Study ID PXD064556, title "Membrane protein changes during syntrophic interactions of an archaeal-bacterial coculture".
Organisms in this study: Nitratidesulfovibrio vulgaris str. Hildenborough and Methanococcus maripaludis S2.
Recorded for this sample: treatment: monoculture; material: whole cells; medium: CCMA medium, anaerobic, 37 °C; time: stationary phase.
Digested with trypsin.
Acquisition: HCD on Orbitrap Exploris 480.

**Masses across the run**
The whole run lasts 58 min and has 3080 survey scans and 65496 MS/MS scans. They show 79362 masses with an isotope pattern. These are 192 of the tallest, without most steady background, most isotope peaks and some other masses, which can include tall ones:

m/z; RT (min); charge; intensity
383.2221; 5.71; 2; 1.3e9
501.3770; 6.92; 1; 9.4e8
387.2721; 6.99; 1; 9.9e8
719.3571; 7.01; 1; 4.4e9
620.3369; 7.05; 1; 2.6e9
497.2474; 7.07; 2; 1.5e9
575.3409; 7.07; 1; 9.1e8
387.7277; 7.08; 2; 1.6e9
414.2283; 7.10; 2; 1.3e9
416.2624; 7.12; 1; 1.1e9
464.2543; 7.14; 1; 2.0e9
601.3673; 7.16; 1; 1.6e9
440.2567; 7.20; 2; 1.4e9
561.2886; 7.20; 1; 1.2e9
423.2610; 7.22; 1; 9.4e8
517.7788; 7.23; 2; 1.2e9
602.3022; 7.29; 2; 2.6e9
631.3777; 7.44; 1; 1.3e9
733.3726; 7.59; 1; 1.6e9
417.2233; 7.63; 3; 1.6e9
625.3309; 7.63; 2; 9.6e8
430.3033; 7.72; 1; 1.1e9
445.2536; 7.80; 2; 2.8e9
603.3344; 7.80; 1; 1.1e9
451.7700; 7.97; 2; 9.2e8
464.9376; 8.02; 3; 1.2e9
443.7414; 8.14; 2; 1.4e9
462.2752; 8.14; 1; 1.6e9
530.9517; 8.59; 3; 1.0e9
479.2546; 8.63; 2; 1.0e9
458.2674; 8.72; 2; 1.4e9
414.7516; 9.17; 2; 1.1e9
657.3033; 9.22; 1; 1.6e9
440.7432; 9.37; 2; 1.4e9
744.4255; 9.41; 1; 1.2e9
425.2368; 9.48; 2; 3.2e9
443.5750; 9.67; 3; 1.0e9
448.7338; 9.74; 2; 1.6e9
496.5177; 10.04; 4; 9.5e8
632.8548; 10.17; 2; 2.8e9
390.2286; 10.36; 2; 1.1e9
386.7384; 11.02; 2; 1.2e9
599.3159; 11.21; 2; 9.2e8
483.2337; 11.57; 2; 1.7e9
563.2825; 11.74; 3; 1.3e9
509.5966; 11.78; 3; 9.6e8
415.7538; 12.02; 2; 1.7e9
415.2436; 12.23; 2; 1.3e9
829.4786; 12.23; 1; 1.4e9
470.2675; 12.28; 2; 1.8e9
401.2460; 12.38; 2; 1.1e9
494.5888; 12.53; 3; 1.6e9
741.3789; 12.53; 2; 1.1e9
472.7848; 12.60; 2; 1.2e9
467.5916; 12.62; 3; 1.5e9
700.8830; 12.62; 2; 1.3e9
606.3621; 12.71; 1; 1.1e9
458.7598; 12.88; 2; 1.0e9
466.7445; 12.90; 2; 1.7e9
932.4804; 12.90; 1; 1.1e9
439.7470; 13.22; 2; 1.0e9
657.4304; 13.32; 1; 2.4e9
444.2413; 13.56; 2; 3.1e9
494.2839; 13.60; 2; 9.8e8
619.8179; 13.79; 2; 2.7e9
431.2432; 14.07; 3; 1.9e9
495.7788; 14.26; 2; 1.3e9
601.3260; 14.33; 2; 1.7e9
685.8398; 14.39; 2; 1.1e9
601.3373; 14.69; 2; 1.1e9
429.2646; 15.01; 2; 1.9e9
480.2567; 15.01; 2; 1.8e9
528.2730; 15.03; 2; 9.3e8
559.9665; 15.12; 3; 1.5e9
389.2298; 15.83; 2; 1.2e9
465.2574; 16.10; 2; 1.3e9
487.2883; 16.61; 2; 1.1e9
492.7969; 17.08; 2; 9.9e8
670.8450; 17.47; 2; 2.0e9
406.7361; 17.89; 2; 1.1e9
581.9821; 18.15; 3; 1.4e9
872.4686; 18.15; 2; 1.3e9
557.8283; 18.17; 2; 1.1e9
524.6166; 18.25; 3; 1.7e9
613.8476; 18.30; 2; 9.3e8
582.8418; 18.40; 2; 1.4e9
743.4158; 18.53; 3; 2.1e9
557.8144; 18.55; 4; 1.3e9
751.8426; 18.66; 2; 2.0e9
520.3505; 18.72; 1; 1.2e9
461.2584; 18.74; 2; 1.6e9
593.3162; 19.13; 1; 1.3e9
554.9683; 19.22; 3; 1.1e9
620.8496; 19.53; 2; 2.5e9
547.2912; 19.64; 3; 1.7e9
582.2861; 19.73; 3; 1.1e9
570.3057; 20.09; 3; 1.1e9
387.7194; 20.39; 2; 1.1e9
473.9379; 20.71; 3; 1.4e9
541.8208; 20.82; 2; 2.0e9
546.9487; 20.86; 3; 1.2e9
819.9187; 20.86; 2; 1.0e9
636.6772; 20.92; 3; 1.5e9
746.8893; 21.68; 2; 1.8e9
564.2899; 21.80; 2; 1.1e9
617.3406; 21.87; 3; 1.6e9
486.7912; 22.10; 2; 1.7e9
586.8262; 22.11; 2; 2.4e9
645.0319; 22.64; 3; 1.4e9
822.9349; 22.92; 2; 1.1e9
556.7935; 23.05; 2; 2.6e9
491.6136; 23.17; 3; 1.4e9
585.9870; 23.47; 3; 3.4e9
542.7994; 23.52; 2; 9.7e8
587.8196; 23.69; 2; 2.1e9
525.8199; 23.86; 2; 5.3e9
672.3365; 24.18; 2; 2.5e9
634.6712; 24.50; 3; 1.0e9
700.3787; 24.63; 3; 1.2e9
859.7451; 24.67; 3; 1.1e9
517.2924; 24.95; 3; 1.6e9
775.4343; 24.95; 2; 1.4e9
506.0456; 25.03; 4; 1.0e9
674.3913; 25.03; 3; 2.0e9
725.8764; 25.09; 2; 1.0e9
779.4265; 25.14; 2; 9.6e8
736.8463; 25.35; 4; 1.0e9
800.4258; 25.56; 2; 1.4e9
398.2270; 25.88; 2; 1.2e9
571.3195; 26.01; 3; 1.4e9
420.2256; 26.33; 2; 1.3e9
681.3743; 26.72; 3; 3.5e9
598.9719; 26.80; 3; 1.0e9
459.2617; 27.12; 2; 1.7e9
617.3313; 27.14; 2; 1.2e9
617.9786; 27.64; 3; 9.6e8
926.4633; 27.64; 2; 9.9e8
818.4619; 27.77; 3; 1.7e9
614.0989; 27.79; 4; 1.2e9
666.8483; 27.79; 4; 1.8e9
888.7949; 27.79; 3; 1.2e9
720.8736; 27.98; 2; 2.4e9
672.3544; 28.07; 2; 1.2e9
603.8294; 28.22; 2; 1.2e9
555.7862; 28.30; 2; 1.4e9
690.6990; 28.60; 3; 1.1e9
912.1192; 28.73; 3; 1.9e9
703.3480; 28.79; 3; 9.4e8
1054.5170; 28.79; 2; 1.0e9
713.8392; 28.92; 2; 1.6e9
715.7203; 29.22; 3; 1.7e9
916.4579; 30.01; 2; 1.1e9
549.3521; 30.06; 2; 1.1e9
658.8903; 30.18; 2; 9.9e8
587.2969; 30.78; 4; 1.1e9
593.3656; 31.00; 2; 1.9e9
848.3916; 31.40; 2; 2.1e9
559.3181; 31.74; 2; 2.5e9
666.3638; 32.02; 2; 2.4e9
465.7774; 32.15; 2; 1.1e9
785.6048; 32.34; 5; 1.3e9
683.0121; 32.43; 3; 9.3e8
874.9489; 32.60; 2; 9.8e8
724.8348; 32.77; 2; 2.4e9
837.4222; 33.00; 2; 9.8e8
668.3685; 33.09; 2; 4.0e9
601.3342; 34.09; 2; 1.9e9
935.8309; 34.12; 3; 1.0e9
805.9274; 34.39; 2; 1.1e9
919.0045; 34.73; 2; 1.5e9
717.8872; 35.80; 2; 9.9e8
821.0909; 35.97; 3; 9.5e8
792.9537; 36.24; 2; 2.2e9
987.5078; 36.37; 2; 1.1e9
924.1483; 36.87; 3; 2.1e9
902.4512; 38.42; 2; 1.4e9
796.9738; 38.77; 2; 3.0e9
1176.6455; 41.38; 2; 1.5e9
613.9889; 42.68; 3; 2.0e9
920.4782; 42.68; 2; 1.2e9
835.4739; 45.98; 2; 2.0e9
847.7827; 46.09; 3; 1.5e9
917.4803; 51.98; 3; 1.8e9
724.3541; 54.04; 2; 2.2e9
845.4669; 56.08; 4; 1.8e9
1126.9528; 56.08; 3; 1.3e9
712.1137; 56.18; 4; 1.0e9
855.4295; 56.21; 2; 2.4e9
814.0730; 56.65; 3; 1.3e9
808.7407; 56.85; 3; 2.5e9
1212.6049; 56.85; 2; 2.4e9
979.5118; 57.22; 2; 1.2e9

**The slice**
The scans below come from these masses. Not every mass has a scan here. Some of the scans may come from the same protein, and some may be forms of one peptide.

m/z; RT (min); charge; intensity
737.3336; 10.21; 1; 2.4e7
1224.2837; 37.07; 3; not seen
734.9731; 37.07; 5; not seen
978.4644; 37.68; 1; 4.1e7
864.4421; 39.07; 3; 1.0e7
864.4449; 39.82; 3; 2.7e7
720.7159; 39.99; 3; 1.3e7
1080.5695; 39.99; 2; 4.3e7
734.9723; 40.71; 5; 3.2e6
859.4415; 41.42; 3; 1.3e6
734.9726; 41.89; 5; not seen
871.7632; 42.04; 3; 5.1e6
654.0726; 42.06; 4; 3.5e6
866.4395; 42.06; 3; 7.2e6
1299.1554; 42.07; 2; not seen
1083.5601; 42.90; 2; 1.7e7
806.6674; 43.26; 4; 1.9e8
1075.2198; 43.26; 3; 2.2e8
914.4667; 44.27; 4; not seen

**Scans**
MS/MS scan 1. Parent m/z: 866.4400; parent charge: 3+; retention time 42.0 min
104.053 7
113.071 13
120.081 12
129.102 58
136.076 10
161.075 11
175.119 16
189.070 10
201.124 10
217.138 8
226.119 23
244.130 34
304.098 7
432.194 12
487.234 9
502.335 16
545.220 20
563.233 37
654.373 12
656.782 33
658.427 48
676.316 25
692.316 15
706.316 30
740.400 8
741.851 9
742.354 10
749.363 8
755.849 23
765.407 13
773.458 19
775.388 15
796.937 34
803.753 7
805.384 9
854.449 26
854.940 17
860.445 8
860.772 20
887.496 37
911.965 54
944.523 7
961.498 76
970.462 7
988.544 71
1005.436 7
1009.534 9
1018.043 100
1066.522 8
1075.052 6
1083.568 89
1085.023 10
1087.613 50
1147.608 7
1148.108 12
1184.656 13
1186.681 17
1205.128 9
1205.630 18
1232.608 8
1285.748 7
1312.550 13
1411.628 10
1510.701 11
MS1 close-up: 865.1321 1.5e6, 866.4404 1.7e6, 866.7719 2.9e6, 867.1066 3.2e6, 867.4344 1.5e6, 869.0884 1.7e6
First choice: GMDKMLVDDLGDVVVTNDGVTILR + a sodium ion in place of a proton (+21.982 Da) (site open)
Confidence in the match: 0.90
Other contenders: nothing close
Source protein: Thermosome subunit (groL, A0A2L1CBG1)
Interpreted peaks:
* 104.053 = imm M
* 161.075 = a2
* 175.119 = y1
* 189.070 = b2
* 201.124 = internal VT
* 244.130 = internal DK
* 304.098 = b3
* 432.194 = b4
* 502.335 = y4
* 545.220 = b5-H2O
* 563.233 = b5
* 656.782 = b12++
* 658.427 = y6
* 676.316 = b6
* 706.316 = b13++
* 740.400 = y14++
* 755.849 = b14++
* 765.407 = y21+++
* 773.458 = y7
* 775.388 = b7
* 796.937 = y15++
* 803.753 = y22+++
* 805.384 = b15++
* 854.449 = y16++
* 860.445 = precursor-H2O+++
* 860.772 = precursor-NH3+++
* 887.496 = y8
* 911.965 = y17++
* 961.498 = y18++
* 988.544 = y9
* 1005.436 = b9
* 1009.534 = y19-NH3++
* 1018.043 = y19++
* 1075.052 = y20-NH3++
* 1083.568 = y20++
* 1087.613 = y10
* 1147.608 = y21++
* 1148.108 = y21++ iso1
* 1186.681 = y11
* 1205.128 = y22++
* 1205.630 = y22++ iso1
* 1285.748 = y12
* 1312.550 = b12
* 1411.628 = b13
* 1510.701 = b14

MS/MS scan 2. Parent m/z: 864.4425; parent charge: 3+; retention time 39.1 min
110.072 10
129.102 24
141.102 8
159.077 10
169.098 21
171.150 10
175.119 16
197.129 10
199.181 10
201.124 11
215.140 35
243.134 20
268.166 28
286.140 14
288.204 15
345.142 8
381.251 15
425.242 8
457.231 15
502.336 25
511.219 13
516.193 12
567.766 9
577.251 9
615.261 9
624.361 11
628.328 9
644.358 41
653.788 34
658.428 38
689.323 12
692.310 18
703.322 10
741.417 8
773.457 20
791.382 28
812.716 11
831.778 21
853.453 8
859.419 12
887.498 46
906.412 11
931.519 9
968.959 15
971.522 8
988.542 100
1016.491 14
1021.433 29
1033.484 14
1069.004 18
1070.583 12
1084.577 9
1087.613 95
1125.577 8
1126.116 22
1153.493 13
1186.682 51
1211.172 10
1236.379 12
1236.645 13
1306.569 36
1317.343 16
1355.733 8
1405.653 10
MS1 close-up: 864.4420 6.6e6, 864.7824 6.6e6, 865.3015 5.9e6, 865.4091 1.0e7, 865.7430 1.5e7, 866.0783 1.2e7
Relative to scan 1, the neutral mass is about 5.99 Da lighter. Shared peaks include scan 1's y1, y4, y6, y7, y8, y9, y10 and y11. Moved by the same mass, divided by the ion's charge: scan 1's b12 to 1306.569, b12++ to 653.788, b13++ to 703.322.
First choice: GMDKM[+15.9949]LVDDLGDVVVTNDGVTILR
Confidence in the match: 0.65
Other contenders: GM[+15.9949]DKMLVDDLGDVVVTNDGVTILR (prob. 0.30)
Source protein: Thermosome subunit (groL, A0A2L1CBG1)
Interpreted peaks, taking the likeliest candidate:
* 175.119 = y1
* 197.129 = internal TI-H2O
* 201.124 = internal VT
* 215.140 = internal TI
* 286.140 = internal DLG
* 288.204 = y2
* 502.336 = y4
* 511.219 = b9++
* 567.766 = b10++
* 653.788 = b12++
* 658.428 = y6
* 692.310 = b6
* 703.322 = b13++
* 773.457 = y7
* 791.382 = b7
* 887.498 = y8
* 906.412 = b8
* 971.522 = y9-NH3
* 988.542 = y9
* 1021.433 = b9
* 1070.583 = y10-NH3
* 1087.613 = y10
* 1186.682 = y11
* 1306.569 = b12

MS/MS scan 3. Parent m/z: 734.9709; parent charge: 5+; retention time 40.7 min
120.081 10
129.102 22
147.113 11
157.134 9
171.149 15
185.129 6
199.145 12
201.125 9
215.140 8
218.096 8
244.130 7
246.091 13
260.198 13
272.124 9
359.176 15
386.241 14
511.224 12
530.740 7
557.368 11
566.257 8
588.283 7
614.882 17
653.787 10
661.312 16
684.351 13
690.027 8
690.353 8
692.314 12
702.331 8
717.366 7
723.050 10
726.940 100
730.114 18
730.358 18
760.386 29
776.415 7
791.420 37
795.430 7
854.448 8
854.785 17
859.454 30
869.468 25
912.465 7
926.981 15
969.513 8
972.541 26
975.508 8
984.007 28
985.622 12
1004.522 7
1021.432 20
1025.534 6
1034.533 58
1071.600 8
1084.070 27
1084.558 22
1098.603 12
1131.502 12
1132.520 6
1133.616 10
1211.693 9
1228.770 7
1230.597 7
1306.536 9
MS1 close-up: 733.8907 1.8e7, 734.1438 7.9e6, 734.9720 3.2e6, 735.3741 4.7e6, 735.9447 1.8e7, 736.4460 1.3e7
First choice: GMDKM[+15.9949]LVDDLGDVVVTNDGVTILREMSVEHPAAK
Confidence in the match: 0.50
Other contenders: GM[+15.9949]DKMLVDDLGDVVVTNDGVTILREMSVEHPAAK (prob. 0.40)
Source protein: Thermosome subunit (groL, A0A2L1CBG1)
Interpreted peaks, taking the likeliest candidate:
* 129.102 = y1-H2O
* 147.113 = y1
* 201.125 = y2-NH3
* 272.124 = internal GDV
* 386.241 = y4
* 511.224 = b9++
* 653.787 = b12++
* 684.351 = y12++
* 690.027 = y19+++
* 692.314 = b6
* 723.050 = y20+++
* 791.420 = y14++
* 869.468 = y16++
* 926.981 = y17++
* 975.508 = y18-NH3++
* 984.007 = y18++
* 1021.432 = b9
* 1025.534 = y19-H2O++
* 1034.533 = y19++
* 1084.070 = y20++
* 1133.616 = y21++
Apparently also in the isolation window: NMITGASQADAAVLVVNVDDAK (3+, m/z 734.71): b2 246.091, b3 359.176, b6 588.283, y7 760.386, y8 859.454, y9 972.541

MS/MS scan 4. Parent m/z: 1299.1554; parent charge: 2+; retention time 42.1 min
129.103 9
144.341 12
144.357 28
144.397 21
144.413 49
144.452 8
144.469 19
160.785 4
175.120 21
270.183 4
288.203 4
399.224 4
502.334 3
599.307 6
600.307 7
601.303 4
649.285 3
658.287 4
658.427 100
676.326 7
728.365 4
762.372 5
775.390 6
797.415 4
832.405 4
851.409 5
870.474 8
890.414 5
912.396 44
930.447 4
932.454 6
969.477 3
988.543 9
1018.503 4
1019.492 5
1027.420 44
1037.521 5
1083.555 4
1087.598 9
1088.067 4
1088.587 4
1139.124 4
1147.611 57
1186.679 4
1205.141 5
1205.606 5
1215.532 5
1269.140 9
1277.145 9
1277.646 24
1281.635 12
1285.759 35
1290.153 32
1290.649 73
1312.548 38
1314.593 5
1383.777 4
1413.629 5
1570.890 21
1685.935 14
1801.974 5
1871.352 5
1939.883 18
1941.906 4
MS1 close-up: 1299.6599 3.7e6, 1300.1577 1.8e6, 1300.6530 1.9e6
Same neutral mass as scan 1, at another charge and at about the same time. A modification may sit on another residue here, which would move the fragments between the two sites. Shared peaks include scan 1's y6, y9, y10, y11, y12, y20++, y21++ and y22++.
First choice: GMDKMLVDDLGDVVVTNDGVTILR plus a sodium ion in place of a proton (+21.982 Da), site not determined
Confidence in the match: 0.90
Other contenders: nothing close
Source protein: Thermosome subunit (groL, A0A2L1CBG1)
Interpreted peaks:
* 175.120 = y1
* 288.203 = y2
* 502.334 = y4
* 658.427 = y6
* 676.326 = b6
* 775.390 = b7
* 870.474 = y8-NH3
* 912.396 = b8
* 988.543 = y9
* 1027.420 = b9
* 1083.555 = y20++
* 1087.598 = y10
* 1147.611 = y21++
* 1186.679 = y11
* 1205.141 = y22++
* 1285.759 = y12
* 1290.153 = precursor-H2O++
* 1290.649 = precursor-NH3++
* 1312.548 = b12
* 1570.890 = y15
* 1685.935 = y16
* 1939.883 = b18

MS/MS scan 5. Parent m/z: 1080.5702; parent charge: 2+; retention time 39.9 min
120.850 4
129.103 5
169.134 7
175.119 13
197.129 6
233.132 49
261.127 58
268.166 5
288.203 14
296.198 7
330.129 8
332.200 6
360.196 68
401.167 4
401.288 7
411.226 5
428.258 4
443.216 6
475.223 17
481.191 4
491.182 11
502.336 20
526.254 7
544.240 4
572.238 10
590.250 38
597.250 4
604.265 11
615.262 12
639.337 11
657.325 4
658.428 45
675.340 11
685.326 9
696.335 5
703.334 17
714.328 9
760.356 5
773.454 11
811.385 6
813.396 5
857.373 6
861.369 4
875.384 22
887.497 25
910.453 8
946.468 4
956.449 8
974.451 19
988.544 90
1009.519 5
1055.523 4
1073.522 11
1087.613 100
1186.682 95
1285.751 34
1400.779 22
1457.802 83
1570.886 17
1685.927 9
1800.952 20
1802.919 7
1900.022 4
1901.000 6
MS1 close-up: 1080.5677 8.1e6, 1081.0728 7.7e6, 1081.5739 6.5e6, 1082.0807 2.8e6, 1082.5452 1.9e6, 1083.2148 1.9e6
Against scan 4, the neutral mass is about 437.17 Da lighter. The peaks in common include that scan's y2, y4, y6, y9, y10, y11, y12 and y15. Shifted by that mass: scan 4's b8 to 475.223 (b4 here), b9 to 590.250 (b5 here), b12 to 875.384 (b8 here).
First choice: M[+15.9949]LVDDLGDVVVTNDGVTILR
Confidence in the match: 0.99
Other contenders: nothing close
Source protein: Thermosome subunit (groL, A0A2L1CBG1)
Interpreted peaks:
* 175.119 = y1
* 197.129 = b2-CH4SO
* 233.132 = a2
* 261.127 = b2
* 288.203 = y2
* 296.198 = b3-CH4SO
* 330.129 = internal VDD
* 332.200 = a3
* 360.196 = b3
* 401.167 = internal DDLG
* 401.288 = y3
* 411.226 = b4-CH4SO
* 443.216 = internal LVDD
* 475.223 = b4
* 502.336 = y4
* 526.254 = b5-CH4SO
* 572.238 = b5-H2O
* 590.250 = b5
* 639.337 = b6-CH4SO
* 658.428 = y6
* 675.340 = a6
* 685.326 = b6-H2O
* 703.334 = b6
* 760.356 = b7
* 773.454 = y7
* 811.385 = b8-CH4SO
* 857.373 = b8-H2O
* 875.384 = b8
* 887.497 = y8
* 910.453 = b9-CH4SO
* 956.449 = b9-H2O
* 974.451 = b9
* 988.544 = y9
* 1009.519 = b10-CH4SO
* 1073.522 = b10
* 1087.613 = y10
* 1186.682 = y11
* 1285.751 = y12
* 1400.779 = y13
* 1457.802 = y14
* 1570.886 = y15
* 1800.952 = y17
* 1900.022 = y18

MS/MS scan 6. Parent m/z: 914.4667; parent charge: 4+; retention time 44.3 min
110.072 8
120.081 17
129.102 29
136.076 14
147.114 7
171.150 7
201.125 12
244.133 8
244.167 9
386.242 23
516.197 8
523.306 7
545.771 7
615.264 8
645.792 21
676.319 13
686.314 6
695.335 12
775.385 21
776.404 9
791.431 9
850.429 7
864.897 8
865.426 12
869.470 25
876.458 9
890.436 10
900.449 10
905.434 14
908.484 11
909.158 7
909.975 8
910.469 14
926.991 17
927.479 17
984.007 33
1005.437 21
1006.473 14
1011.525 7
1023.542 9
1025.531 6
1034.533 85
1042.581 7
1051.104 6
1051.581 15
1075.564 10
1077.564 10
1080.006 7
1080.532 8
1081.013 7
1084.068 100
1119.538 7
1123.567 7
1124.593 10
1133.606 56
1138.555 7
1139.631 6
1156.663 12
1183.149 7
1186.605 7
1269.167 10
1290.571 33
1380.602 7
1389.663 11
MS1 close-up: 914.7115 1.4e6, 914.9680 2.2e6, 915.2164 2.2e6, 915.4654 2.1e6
Against scan 1, this peptide measures about 1057.54 Da heavier. Recurring here: scan 1's b6, b7 and b9. Shifted by that mass, divided by the ion's charge: that scan's y14++ to 1269.167 (y24++ here).
First choice: GMDKMLVDDLGDVVVTNDGVTILREMSVEHPAAK
Confidence in the match: 0.90
Other contenders: nothing close
Source protein: Thermosome subunit (groL, A0A2L1CBG1)
Interpreted peaks:
* 110.072 = imm H
* 129.102 = y1-H2O
* 147.114 = y1
* 201.125 = y2-NH3
* 386.242 = y4
* 523.306 = y5
* 645.792 = b12++
* 676.319 = b6
* 686.314 = b13-H2O++
* 695.335 = b13++
* 775.385 = b7
* 791.431 = y14++
* 869.470 = y16++
* 909.975 = precursor-H2O++++
* 926.991 = y17++
* 984.007 = y18++
* 1005.437 = b9
* 1025.531 = y19-H2O++
* 1034.533 = y19++
* 1075.564 = y20-NH3++
* 1080.532 = y10-H2O
* 1084.068 = y20++
* 1124.593 = y21-H2O++
* 1133.606 = y21++
* 1183.149 = y22++
* 1269.167 = y24++
* 1290.571 = b12
* 1389.663 = b13

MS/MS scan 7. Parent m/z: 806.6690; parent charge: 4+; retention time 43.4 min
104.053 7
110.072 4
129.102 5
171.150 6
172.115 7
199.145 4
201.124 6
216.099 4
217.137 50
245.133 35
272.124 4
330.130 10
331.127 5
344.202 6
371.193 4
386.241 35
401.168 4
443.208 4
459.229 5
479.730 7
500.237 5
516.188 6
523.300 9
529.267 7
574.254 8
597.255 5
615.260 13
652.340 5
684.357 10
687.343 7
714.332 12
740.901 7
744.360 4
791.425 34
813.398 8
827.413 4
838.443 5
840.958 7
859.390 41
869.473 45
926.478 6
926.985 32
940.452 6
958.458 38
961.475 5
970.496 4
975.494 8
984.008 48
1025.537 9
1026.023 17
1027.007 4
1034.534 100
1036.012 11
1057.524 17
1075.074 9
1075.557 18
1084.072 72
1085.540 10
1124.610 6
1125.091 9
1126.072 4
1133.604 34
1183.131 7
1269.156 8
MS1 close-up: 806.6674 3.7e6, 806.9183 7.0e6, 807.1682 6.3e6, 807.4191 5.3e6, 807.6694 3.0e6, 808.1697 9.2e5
Against scan 6, this peptide measures about 431.19 Da lighter. Recurring here: that scan's y16++, y17++, y18++, y19++, y20++, y21++, y22++ and y24++. Shifted by that mass: scan 6's b6 to 245.133 (b2 here), b7 to 344.202 (b3 here), b9 to 574.254 (b5 here), b12 to 859.390 (b8 here), b13 to 958.458 (b9 here).
First choice: MLVDDLGDVVVTNDGVTILREMSVEHPAAK
Confidence in the match: 0.99
Other contenders: nothing close
Source protein: Thermosome subunit (groL, A0A2L1CBG1)
Interpreted peaks:
* 104.053 = imm M
* 110.072 = imm H
* 129.102 = y1-H2O
* 171.150 = internal VV-CO
* 199.145 = internal VV
* 201.124 = y2-NH3
* 216.099 = internal TN
* 217.137 = a2
* 245.133 = b2
* 272.124 = internal GDV
* 330.130 = internal VDD
* 331.127 = internal TND
* 344.202 = b3
* 371.193 = internal GDVV
* 386.241 = y4
* 401.168 = internal DDLG
* 459.229 = b4
* 523.300 = y5
* 574.254 = b5
* 652.340 = y6
* 684.357 = y12++
* 687.343 = b6
* 740.901 = y13++
* 744.360 = b7
* 791.425 = y14++
* 838.443 = y8
* 840.958 = y15++
* 859.390 = b8
* 869.473 = y16++
* 926.985 = y17++
* 940.452 = b9-H2O
* 958.458 = b9
* 975.494 = y18-NH3++
* 984.008 = y18++
* 1026.023 = y19-NH3++
* 1034.534 = y19++
* 1057.524 = b10
* 1075.557 = y20-NH3++
* 1084.072 = y20++
* 1125.091 = y21-NH3++
* 1133.604 = y21++
* 1183.131 = y22++
* 1269.156 = y24++

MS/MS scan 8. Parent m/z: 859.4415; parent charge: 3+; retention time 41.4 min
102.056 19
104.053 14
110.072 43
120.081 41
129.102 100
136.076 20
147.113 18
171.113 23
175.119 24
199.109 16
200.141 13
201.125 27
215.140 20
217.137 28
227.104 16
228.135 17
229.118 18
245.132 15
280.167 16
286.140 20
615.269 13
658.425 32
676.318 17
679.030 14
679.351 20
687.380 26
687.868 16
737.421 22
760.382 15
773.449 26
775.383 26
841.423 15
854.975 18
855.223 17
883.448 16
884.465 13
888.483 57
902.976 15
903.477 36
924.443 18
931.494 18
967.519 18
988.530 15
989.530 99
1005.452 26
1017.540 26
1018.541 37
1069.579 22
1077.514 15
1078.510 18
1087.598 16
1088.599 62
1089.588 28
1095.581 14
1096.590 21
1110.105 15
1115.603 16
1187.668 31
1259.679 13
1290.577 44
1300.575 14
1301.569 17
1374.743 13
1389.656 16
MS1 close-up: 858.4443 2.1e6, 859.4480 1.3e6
Compared with scan 4, this peptide measures about 20.99 Da lighter. Recurring here: that scan's b6, b7, y1 and y6.
First choice: GMDKMLVDDLGDVVVTN[+0.9840]DGVTILR
Confidence in the match: 0.90
Other contenders: nothing close
Source protein: Thermosome subunit (groL, A0A2L1CBG1)
Interpreted peaks:
* 104.053 = imm M
* 175.119 = y1
* 286.140 = internal DLG
* 658.425 = y6
* 676.318 = b6
* 773.449 = y7
* 775.383 = b7
* 888.483 = y8
* 989.530 = y9
* 1005.452 = b9
* 1088.599 = y10
* 1187.668 = y11
* 1290.577 = b12
* 1389.656 = b13

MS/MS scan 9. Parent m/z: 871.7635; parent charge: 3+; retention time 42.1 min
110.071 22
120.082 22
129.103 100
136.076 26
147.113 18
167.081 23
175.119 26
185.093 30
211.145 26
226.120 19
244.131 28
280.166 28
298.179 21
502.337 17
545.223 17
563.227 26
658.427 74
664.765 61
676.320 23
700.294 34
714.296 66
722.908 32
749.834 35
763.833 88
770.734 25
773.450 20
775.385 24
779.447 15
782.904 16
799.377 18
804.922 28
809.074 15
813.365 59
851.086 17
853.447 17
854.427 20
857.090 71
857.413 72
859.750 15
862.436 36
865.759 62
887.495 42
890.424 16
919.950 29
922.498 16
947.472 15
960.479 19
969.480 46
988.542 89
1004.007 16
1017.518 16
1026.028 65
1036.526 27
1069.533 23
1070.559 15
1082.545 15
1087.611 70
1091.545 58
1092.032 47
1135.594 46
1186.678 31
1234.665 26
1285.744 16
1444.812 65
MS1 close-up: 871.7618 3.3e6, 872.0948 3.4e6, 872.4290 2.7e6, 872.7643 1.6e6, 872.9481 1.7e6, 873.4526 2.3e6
Relative to scan 1, the neutral mass is about 15.97 Da heavier. The peaks in common include scan 1's y4, y6, y7, y8, y9, y10, y11 and y12. Moved by the same mass, divided by the ion's charge: that scan's b12++ to 664.765, b13++ to 714.296, b14++ to 763.833, b15++ to 813.365, y15++ to 804.922.
First choice: GMDKMLVDDLGDVVVTNDGVTILR plus a potassium ion in place of a proton (+37.956 Da), site not determined
Confidence in the match: 0.90
Other contenders: nothing close
Source protein: Thermosome subunit (groL, A0A2L1CBG1)
Interpreted peaks:
* 175.119 = y1
* 244.131 = internal DK
* 502.337 = y4
* 545.223 = b5-H2O
* 563.227 = b5
* 658.427 = y6
* 664.765 = b12++
* 676.320 = b6
* 714.296 = b13++
* 763.833 = b14++
* 770.734 = y21+++
* 773.450 = y7
* 775.385 = b7
* 804.922 = y15++
* 809.074 = y22+++
* 813.365 = b15++
* 862.436 = y16++
* 865.759 = precursor-H2O+++
* 887.495 = y8
* 890.424 = b8
* 919.950 = y17++
* 960.479 = y18-H2O++
* 969.480 = y18++
* 988.542 = y9
* 1017.518 = y19-NH3++
* 1026.028 = y19++
* 1082.545 = y20-H2O++
* 1087.611 = y10
* 1091.545 = y20++
* 1186.678 = y11
* 1285.744 = y12

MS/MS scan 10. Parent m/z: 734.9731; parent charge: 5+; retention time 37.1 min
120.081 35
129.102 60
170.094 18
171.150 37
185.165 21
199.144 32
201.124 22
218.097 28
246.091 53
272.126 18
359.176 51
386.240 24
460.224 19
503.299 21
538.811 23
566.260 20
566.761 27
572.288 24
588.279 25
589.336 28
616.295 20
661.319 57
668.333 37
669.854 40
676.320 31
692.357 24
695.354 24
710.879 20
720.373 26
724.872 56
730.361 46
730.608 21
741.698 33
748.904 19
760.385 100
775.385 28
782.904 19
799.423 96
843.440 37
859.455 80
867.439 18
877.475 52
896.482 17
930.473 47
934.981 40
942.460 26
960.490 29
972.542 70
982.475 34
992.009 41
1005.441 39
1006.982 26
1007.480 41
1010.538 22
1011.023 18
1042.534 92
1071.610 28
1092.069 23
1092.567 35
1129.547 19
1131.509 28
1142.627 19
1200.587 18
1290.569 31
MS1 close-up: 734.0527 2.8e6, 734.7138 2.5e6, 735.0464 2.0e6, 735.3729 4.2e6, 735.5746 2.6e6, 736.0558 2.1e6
Compared with scan 6, the neutral mass is about 15.99 Da heavier. Shared peaks include scan 6's b6, b7, b9, b12 and y4. Moved by the same mass, divided by the ion's charge: that scan's y14++ to 799.423, y16++ to 877.475, y17++ to 934.981, y18++ to 992.009, y19++ to 1042.534.
First choice: GMDKMLVDDLGDVVVTNDGVTILREM[+15.9949]SVEHPAAK
Confidence in the match: 0.90
Other contenders: nothing close
Source protein: Thermosome subunit (groL, A0A2L1CBG1)
Interpreted peaks:
* 129.102 = y1-H2O
* 201.124 = y2-NH3
* 272.126 = internal GDV
* 386.240 = y4
* 588.279 = b11++
* 676.320 = b6
* 692.357 = y12++
* 695.354 = y19+++
* 748.904 = y13++
* 775.385 = b7
* 799.423 = y14++
* 877.475 = y16++
* 934.981 = y17++
* 992.009 = y18++
* 1005.441 = b9
* 1042.534 = y19++
* 1092.069 = y20++
* 1092.567 = y20++ iso1
* 1290.569 = b12
Apparently also in the isolation window: NMITGASQADAAVLVVNVDDAK (3+, m/z 734.71): b2 246.091, b3 359.176, b4 460.224, y6 661.319, y7 760.385, y8 859.455, y9 972.542, y10 1071.610, b12 1131.509

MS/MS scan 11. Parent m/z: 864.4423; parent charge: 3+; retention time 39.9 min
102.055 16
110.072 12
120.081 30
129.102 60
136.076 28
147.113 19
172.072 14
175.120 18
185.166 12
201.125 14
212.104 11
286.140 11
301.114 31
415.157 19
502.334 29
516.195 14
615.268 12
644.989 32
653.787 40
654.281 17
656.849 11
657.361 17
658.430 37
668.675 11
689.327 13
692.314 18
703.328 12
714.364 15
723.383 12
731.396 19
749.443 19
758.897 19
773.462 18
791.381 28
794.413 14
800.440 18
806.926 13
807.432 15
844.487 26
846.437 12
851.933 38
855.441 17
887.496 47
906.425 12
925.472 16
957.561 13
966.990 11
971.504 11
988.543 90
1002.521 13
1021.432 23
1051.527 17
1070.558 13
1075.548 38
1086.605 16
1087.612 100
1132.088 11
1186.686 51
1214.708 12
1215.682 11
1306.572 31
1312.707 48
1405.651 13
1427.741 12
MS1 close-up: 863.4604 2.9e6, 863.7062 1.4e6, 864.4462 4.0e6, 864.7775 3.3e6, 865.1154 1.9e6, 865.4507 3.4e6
Relative to scan 5, the neutral mass is about 431.18 Da heavier. Recurring here: that scan's y1, y4, y6, y7, y8, y9, y10 and y11. Shifted by that mass: scan 5's b2 to 692.314 (b6 here), b3 to 791.381 (b7 here), b5 to 1021.432 (b9 here), b8 to 1306.572 (b12 here), b9 to 1405.651 (b13 here).
First choice: GMDKM[+15.9949]LVDDLGDVVVTNDGVTILR
Confidence in the match: 0.65
Other contenders: GM[+15.9949]DKMLVDDLGDVVVTNDGVTILR (prob. 0.30)
Source protein: Thermosome subunit (groL, A0A2L1CBG1)
Interpreted peaks, taking the likeliest candidate:
* 175.120 = y1
* 201.125 = internal VT
* 286.140 = internal DLG
* 502.334 = y4
* 653.787 = b12++
* 658.430 = y6
* 692.314 = b6
* 703.328 = b13++
* 773.462 = y7
* 791.381 = b7
* 887.496 = y8
* 971.504 = y9-NH3
* 988.543 = y9
* 1021.432 = b9
* 1087.612 = y10
* 1186.686 = y11
* 1306.572 = b12
* 1405.651 = b13

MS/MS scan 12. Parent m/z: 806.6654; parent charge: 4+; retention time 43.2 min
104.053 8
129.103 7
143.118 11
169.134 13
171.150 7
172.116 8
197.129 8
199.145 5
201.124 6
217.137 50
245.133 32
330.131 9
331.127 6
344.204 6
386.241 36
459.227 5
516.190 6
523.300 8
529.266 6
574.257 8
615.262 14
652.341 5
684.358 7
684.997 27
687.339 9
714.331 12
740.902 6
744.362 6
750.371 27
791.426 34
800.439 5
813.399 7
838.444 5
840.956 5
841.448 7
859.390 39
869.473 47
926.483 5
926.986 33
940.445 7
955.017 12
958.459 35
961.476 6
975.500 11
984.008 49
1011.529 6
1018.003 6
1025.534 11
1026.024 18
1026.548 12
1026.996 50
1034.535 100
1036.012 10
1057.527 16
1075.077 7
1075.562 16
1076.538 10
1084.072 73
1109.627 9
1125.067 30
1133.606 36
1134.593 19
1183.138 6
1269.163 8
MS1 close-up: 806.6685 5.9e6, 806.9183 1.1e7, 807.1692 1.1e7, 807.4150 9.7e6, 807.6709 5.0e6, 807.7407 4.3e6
The same precursor as scan 7 and at about the same time. Recurring here: that scan's y16++, y17++, y18++, y19++, y20++, y21++, y22++ and y24++.
First choice: MLVDDLGDVVVTNDGVTILREMSVEHPAAK
Confidence in the match: 0.99
Other contenders: nothing close
Source protein: Thermosome subunit (groL, A0A2L1CBG1)
Interpreted peaks:
* 104.053 = imm M
* 129.103 = y1-H2O
* 171.150 = internal VV-CO
* 199.145 = internal VV
* 201.124 = y2-NH3
* 217.137 = a2
* 245.133 = b2
* 330.131 = internal VDD
* 331.127 = internal TND
* 344.204 = b3
* 386.241 = y4
* 459.227 = b4
* 523.300 = y5
* 574.257 = b5
* 652.341 = y6
* 684.358 = y12++
* 687.339 = b6
* 740.902 = y13++
* 744.362 = b7
* 791.426 = y14++
* 838.444 = y8
* 840.956 = y15++
* 859.390 = b8
* 869.473 = y16++
* 926.986 = y17++
* 940.445 = b9-H2O
* 958.459 = b9
* 975.500 = y18-NH3++
* 984.008 = y18++
* 1025.534 = y19-H2O++
* 1026.024 = y19-NH3++
* 1034.535 = y19++
* 1057.527 = b10
* 1075.562 = y20-NH3++
* 1084.072 = y20++
* 1133.606 = y21++
* 1183.138 = y22++
* 1269.163 = y24++

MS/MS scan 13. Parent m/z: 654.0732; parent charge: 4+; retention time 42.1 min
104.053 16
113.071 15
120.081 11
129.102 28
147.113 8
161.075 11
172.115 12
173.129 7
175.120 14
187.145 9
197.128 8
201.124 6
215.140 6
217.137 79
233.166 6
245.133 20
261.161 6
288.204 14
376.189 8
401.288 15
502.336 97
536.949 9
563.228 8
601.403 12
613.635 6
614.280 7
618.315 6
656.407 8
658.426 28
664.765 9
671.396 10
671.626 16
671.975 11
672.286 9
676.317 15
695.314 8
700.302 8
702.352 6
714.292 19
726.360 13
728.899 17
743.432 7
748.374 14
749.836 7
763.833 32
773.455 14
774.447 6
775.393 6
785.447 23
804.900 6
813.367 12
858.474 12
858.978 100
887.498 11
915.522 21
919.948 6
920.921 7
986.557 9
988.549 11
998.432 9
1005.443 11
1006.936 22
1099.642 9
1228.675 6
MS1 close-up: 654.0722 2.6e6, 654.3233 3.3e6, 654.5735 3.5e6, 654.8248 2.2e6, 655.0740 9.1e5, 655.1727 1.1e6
The same neutral mass as scan 9, at another charge and at about the same time. A modification may sit on another residue here, which would move the fragments between the two sites. Shared peaks include scan 9's b15++, y1, y4, y6, y7, y8, y9 and y17++.
First choice: GMDKMLVDDLGDVVVTNDGVTILR, carrying a calcium ion in place of two protons (+37.947 Da) at an undetermined site
Confidence in the match: 0.90
Other contenders: nothing close
Source protein: Thermosome subunit (groL, A0A2L1CBG1)
Interpreted peaks:
* 104.053 = imm M
* 161.075 = a2
* 173.129 = internal VT-CO
* 175.120 = y1
* 187.145 = internal TI-CO
* 197.128 = internal TI-H2O
* 201.124 = internal VT
* 215.140 = internal TI
* 217.137 = internal ML-CO
* 245.133 = internal ML
* 288.204 = y2
* 401.288 = y3
* 502.336 = y4
* 563.228 = b5
* 601.403 = y5
* 658.426 = y6
* 664.765 = b12++
* 676.317 = b6
* 714.292 = b13++
* 748.374 = y14++
* 763.833 = b14++
* 773.455 = y7
* 775.393 = b7
* 813.367 = b15++
* 887.498 = y8
* 919.948 = y17++
* 920.921 = b17++
* 988.549 = y9
* 998.432 = b19-NH3++
* 1005.443 = b9
* 1006.936 = b19++

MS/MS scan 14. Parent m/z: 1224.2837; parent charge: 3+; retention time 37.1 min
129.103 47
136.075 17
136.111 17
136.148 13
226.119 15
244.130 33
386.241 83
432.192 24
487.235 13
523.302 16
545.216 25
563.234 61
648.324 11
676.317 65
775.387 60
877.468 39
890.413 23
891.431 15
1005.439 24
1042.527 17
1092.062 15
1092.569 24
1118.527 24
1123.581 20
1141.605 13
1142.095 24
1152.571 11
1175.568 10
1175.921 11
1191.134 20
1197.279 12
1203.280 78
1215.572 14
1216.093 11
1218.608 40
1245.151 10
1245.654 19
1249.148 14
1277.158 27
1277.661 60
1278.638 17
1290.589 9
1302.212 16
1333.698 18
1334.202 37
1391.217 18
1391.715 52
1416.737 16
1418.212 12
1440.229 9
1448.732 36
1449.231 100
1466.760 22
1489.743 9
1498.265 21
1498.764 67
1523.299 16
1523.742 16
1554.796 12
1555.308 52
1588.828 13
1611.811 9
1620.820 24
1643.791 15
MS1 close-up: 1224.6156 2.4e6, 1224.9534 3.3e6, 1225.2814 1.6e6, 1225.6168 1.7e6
Same neutral mass as scan 10, in a different charge state and at about the same time. Recurring here: that scan's b6, b7, b9, b12, y4, y16++, y19++ and y20++.
First choice: GMDKMLVDDLGDVVVTNDGVTILREM[+15.9949]SVEHPAAK
Confidence in the match: 0.90
Other contenders: nothing close
Source protein: Thermosome subunit (groL, A0A2L1CBG1)
Interpreted peaks:
* 129.103 = y1-H2O
* 244.130 = internal DK
* 386.241 = y4
* 432.192 = b4
* 523.302 = y5
* 563.234 = b5
* 648.324 = a6
* 676.317 = b6
* 775.387 = b7
* 877.468 = y16++
* 890.413 = b8
* 1005.439 = b9
* 1042.527 = y19++
* 1092.062 = y20++
* 1092.569 = y20++ iso1
* 1118.527 = b10
* 1141.605 = y21++
* 1191.134 = y22++
* 1218.608 = precursor-NH3+++
* 1245.151 = y24-CH4SO++
* 1245.654 = y24-CH4SO++ iso1
* 1277.158 = y24++
* 1277.661 = y24++ iso1
* 1290.589 = b12
* 1333.698 = y25++
* 1334.202 = y25++ iso1
* 1391.217 = y26++
* 1391.715 = y26++ iso1
* 1416.737 = y27-CH4SO++
* 1440.229 = y27-NH3++
* 1448.732 = y27++
* 1449.231 = y27++ iso1
* 1489.743 = y28-NH3++
* 1498.265 = y28++
* 1498.764 = y28++ iso1
* 1554.796 = y29++
* 1611.811 = y30-NH3++

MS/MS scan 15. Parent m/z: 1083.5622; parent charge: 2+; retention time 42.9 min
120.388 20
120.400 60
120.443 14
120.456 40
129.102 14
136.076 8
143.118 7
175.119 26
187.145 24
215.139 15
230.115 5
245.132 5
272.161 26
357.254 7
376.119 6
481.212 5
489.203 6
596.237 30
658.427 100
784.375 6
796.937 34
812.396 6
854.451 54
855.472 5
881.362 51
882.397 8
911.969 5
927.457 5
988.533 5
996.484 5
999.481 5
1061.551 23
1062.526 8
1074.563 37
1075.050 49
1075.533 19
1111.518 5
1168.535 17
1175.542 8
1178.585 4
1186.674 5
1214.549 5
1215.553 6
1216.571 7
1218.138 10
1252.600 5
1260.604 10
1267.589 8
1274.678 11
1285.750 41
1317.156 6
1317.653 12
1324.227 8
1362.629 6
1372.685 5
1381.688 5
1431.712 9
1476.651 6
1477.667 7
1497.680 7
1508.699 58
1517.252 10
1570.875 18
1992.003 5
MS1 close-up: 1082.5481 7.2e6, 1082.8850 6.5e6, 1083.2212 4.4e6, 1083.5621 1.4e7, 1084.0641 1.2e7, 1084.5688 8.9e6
First choice: MLVDDLGDVVVTNDGVTILR, carrying a sodium ion in place of a proton (+21.982 Da) at an undetermined site
Confidence in the match: 0.40
Other contenders: nothing close
Source protein: Thermosome subunit (groL, A0A2L1CBG1), if the peptide is right
Interpreted peaks:
* 175.119 = y1
* 187.145 = internal TI-CO
* 215.139 = internal TI
* 245.132 = b2
* 481.212 = b4
* 596.237 = b5
* 658.427 = y6
* 881.362 = b8
* 911.969 = y17++
* 988.533 = y9
* 1074.563 = precursor-H2O++
* 1075.050 = precursor-NH3++
* 1178.585 = b11
* 1186.674 = y11
* 1285.750 = y12
* 1508.699 = b14
* 1570.875 = y15
* 1992.003 = b19

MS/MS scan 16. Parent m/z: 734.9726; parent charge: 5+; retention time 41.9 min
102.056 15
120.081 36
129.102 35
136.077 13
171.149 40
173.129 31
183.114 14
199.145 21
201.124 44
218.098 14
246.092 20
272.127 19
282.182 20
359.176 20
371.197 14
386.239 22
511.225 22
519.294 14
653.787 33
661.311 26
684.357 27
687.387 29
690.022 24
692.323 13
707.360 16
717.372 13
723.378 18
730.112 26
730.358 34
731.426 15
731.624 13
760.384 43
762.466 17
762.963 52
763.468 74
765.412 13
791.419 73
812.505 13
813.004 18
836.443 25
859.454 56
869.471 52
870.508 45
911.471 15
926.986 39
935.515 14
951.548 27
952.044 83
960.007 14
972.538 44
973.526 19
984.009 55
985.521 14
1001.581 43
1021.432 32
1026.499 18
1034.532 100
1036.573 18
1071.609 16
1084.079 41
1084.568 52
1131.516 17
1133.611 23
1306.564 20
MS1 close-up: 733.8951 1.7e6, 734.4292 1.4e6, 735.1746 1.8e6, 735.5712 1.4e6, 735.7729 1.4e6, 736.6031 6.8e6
Relative to scan 6, this peptide measures about 15.99 Da heavier. The peaks in common include that scan's y4, y14++, y16++, y17++, y18++, y19++, y20++ and y21++. Shifted by that mass, divided by the ion's charge: that scan's b6 to 692.323, b9 to 1021.432, b12 to 1306.564, b12++ to 653.787.
First choice: GMDKM[+15.9949]LVDDLGDVVVTNDGVTILREMSVEHPAAK
Confidence in the match: 0.55
Other contenders: GM[+15.9949]DKMLVDDLGDVVVTNDGVTILREMSVEHPAAK (prob. 0.35)
Source protein: Thermosome subunit (groL, A0A2L1CBG1)
Interpreted peaks, taking the likeliest candidate:
* 102.056 = imm E
* 129.102 = y1-H2O
* 201.124 = y2-NH3
* 272.127 = internal GDV
* 386.239 = y4
* 511.225 = b9++
* 653.787 = b12++
* 684.357 = y12++
* 690.022 = y19+++
* 692.323 = b6
* 791.419 = y14++
* 869.471 = y16++
* 926.986 = y17++
* 984.009 = y18++
* 1021.432 = b9
* 1034.532 = y19++
* 1084.079 = y20++
* 1133.611 = y21++
* 1306.564 = b12

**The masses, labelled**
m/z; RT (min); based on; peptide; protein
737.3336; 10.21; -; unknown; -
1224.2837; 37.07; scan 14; GMDKMLVDDLGDVVVTNDGVTILREM[+15.9949]SVEHPAAK; groL
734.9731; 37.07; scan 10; GMDKMLVDDLGDVVVTNDGVTILREM[+15.9949]SVEHPAAK; groL
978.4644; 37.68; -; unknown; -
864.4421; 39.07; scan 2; GMDKM[+15.9949]LVDDLGDVVVTNDGVTILR (site uncertain); groL
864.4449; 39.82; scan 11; GMDKM[+15.9949]LVDDLGDVVVTNDGVTILR (site uncertain); groL
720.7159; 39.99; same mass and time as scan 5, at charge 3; M[+15.9949]LVDDLGDVVVTNDGVTILR; groL
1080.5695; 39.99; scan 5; M[+15.9949]LVDDLGDVVVTNDGVTILR; groL
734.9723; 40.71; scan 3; GMDKM[+15.9949]LVDDLGDVVVTNDGVTILREMSVEHPAAK (site uncertain); groL
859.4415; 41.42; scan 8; GMDKMLVDDLGDVVVTN[+0.9840]DGVTILR; groL
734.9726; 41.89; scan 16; GMDKM[+15.9949]LVDDLGDVVVTNDGVTILREMSVEHPAAK (site uncertain); groL
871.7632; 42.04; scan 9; GMDKMLVDDLGDVVVTNDGVTILR and a potassium ion in place of a proton (+37.956 Da), position not fixed by the fragments; groL
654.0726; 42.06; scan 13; GMDKMLVDDLGDVVVTNDGVTILR and a calcium ion in place of two protons (+37.947 Da), position not fixed by the fragments; groL
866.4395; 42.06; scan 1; GMDKMLVDDLGDVVVTNDGVTILR with a sodium ion in place of a proton (+21.982 Da) (unlocalised); groL
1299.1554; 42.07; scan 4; GMDKMLVDDLGDVVVTNDGVTILR with a sodium ion in place of a proton (+21.982 Da); the site is not settled; groL
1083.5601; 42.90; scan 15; MLVDDLGDVVVTNDGVTILR with a sodium ion in place of a proton (+21.982 Da) (unlocalised) (only a guess); groL, if the peptide is right
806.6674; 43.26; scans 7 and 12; MLVDDLGDVVVTNDGVTILREMSVEHPAAK; groL
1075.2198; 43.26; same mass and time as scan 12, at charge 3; MLVDDLGDVVVTNDGVTILREMSVEHPAAK; groL
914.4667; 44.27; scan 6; GMDKMLVDDLGDVVVTNDGVTILREMSVEHPAAK; groL

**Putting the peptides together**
- Scans 1, 2, 3, 4, 5, 6, 7, 8, 9, 10, 11, 12, 13, 14 and 16: 4 peptides of Thermosome subunit (groL, A0A2L1CBG1). These scans cover residues 43-76 of its 543 residues. Scan 15 may belong here too.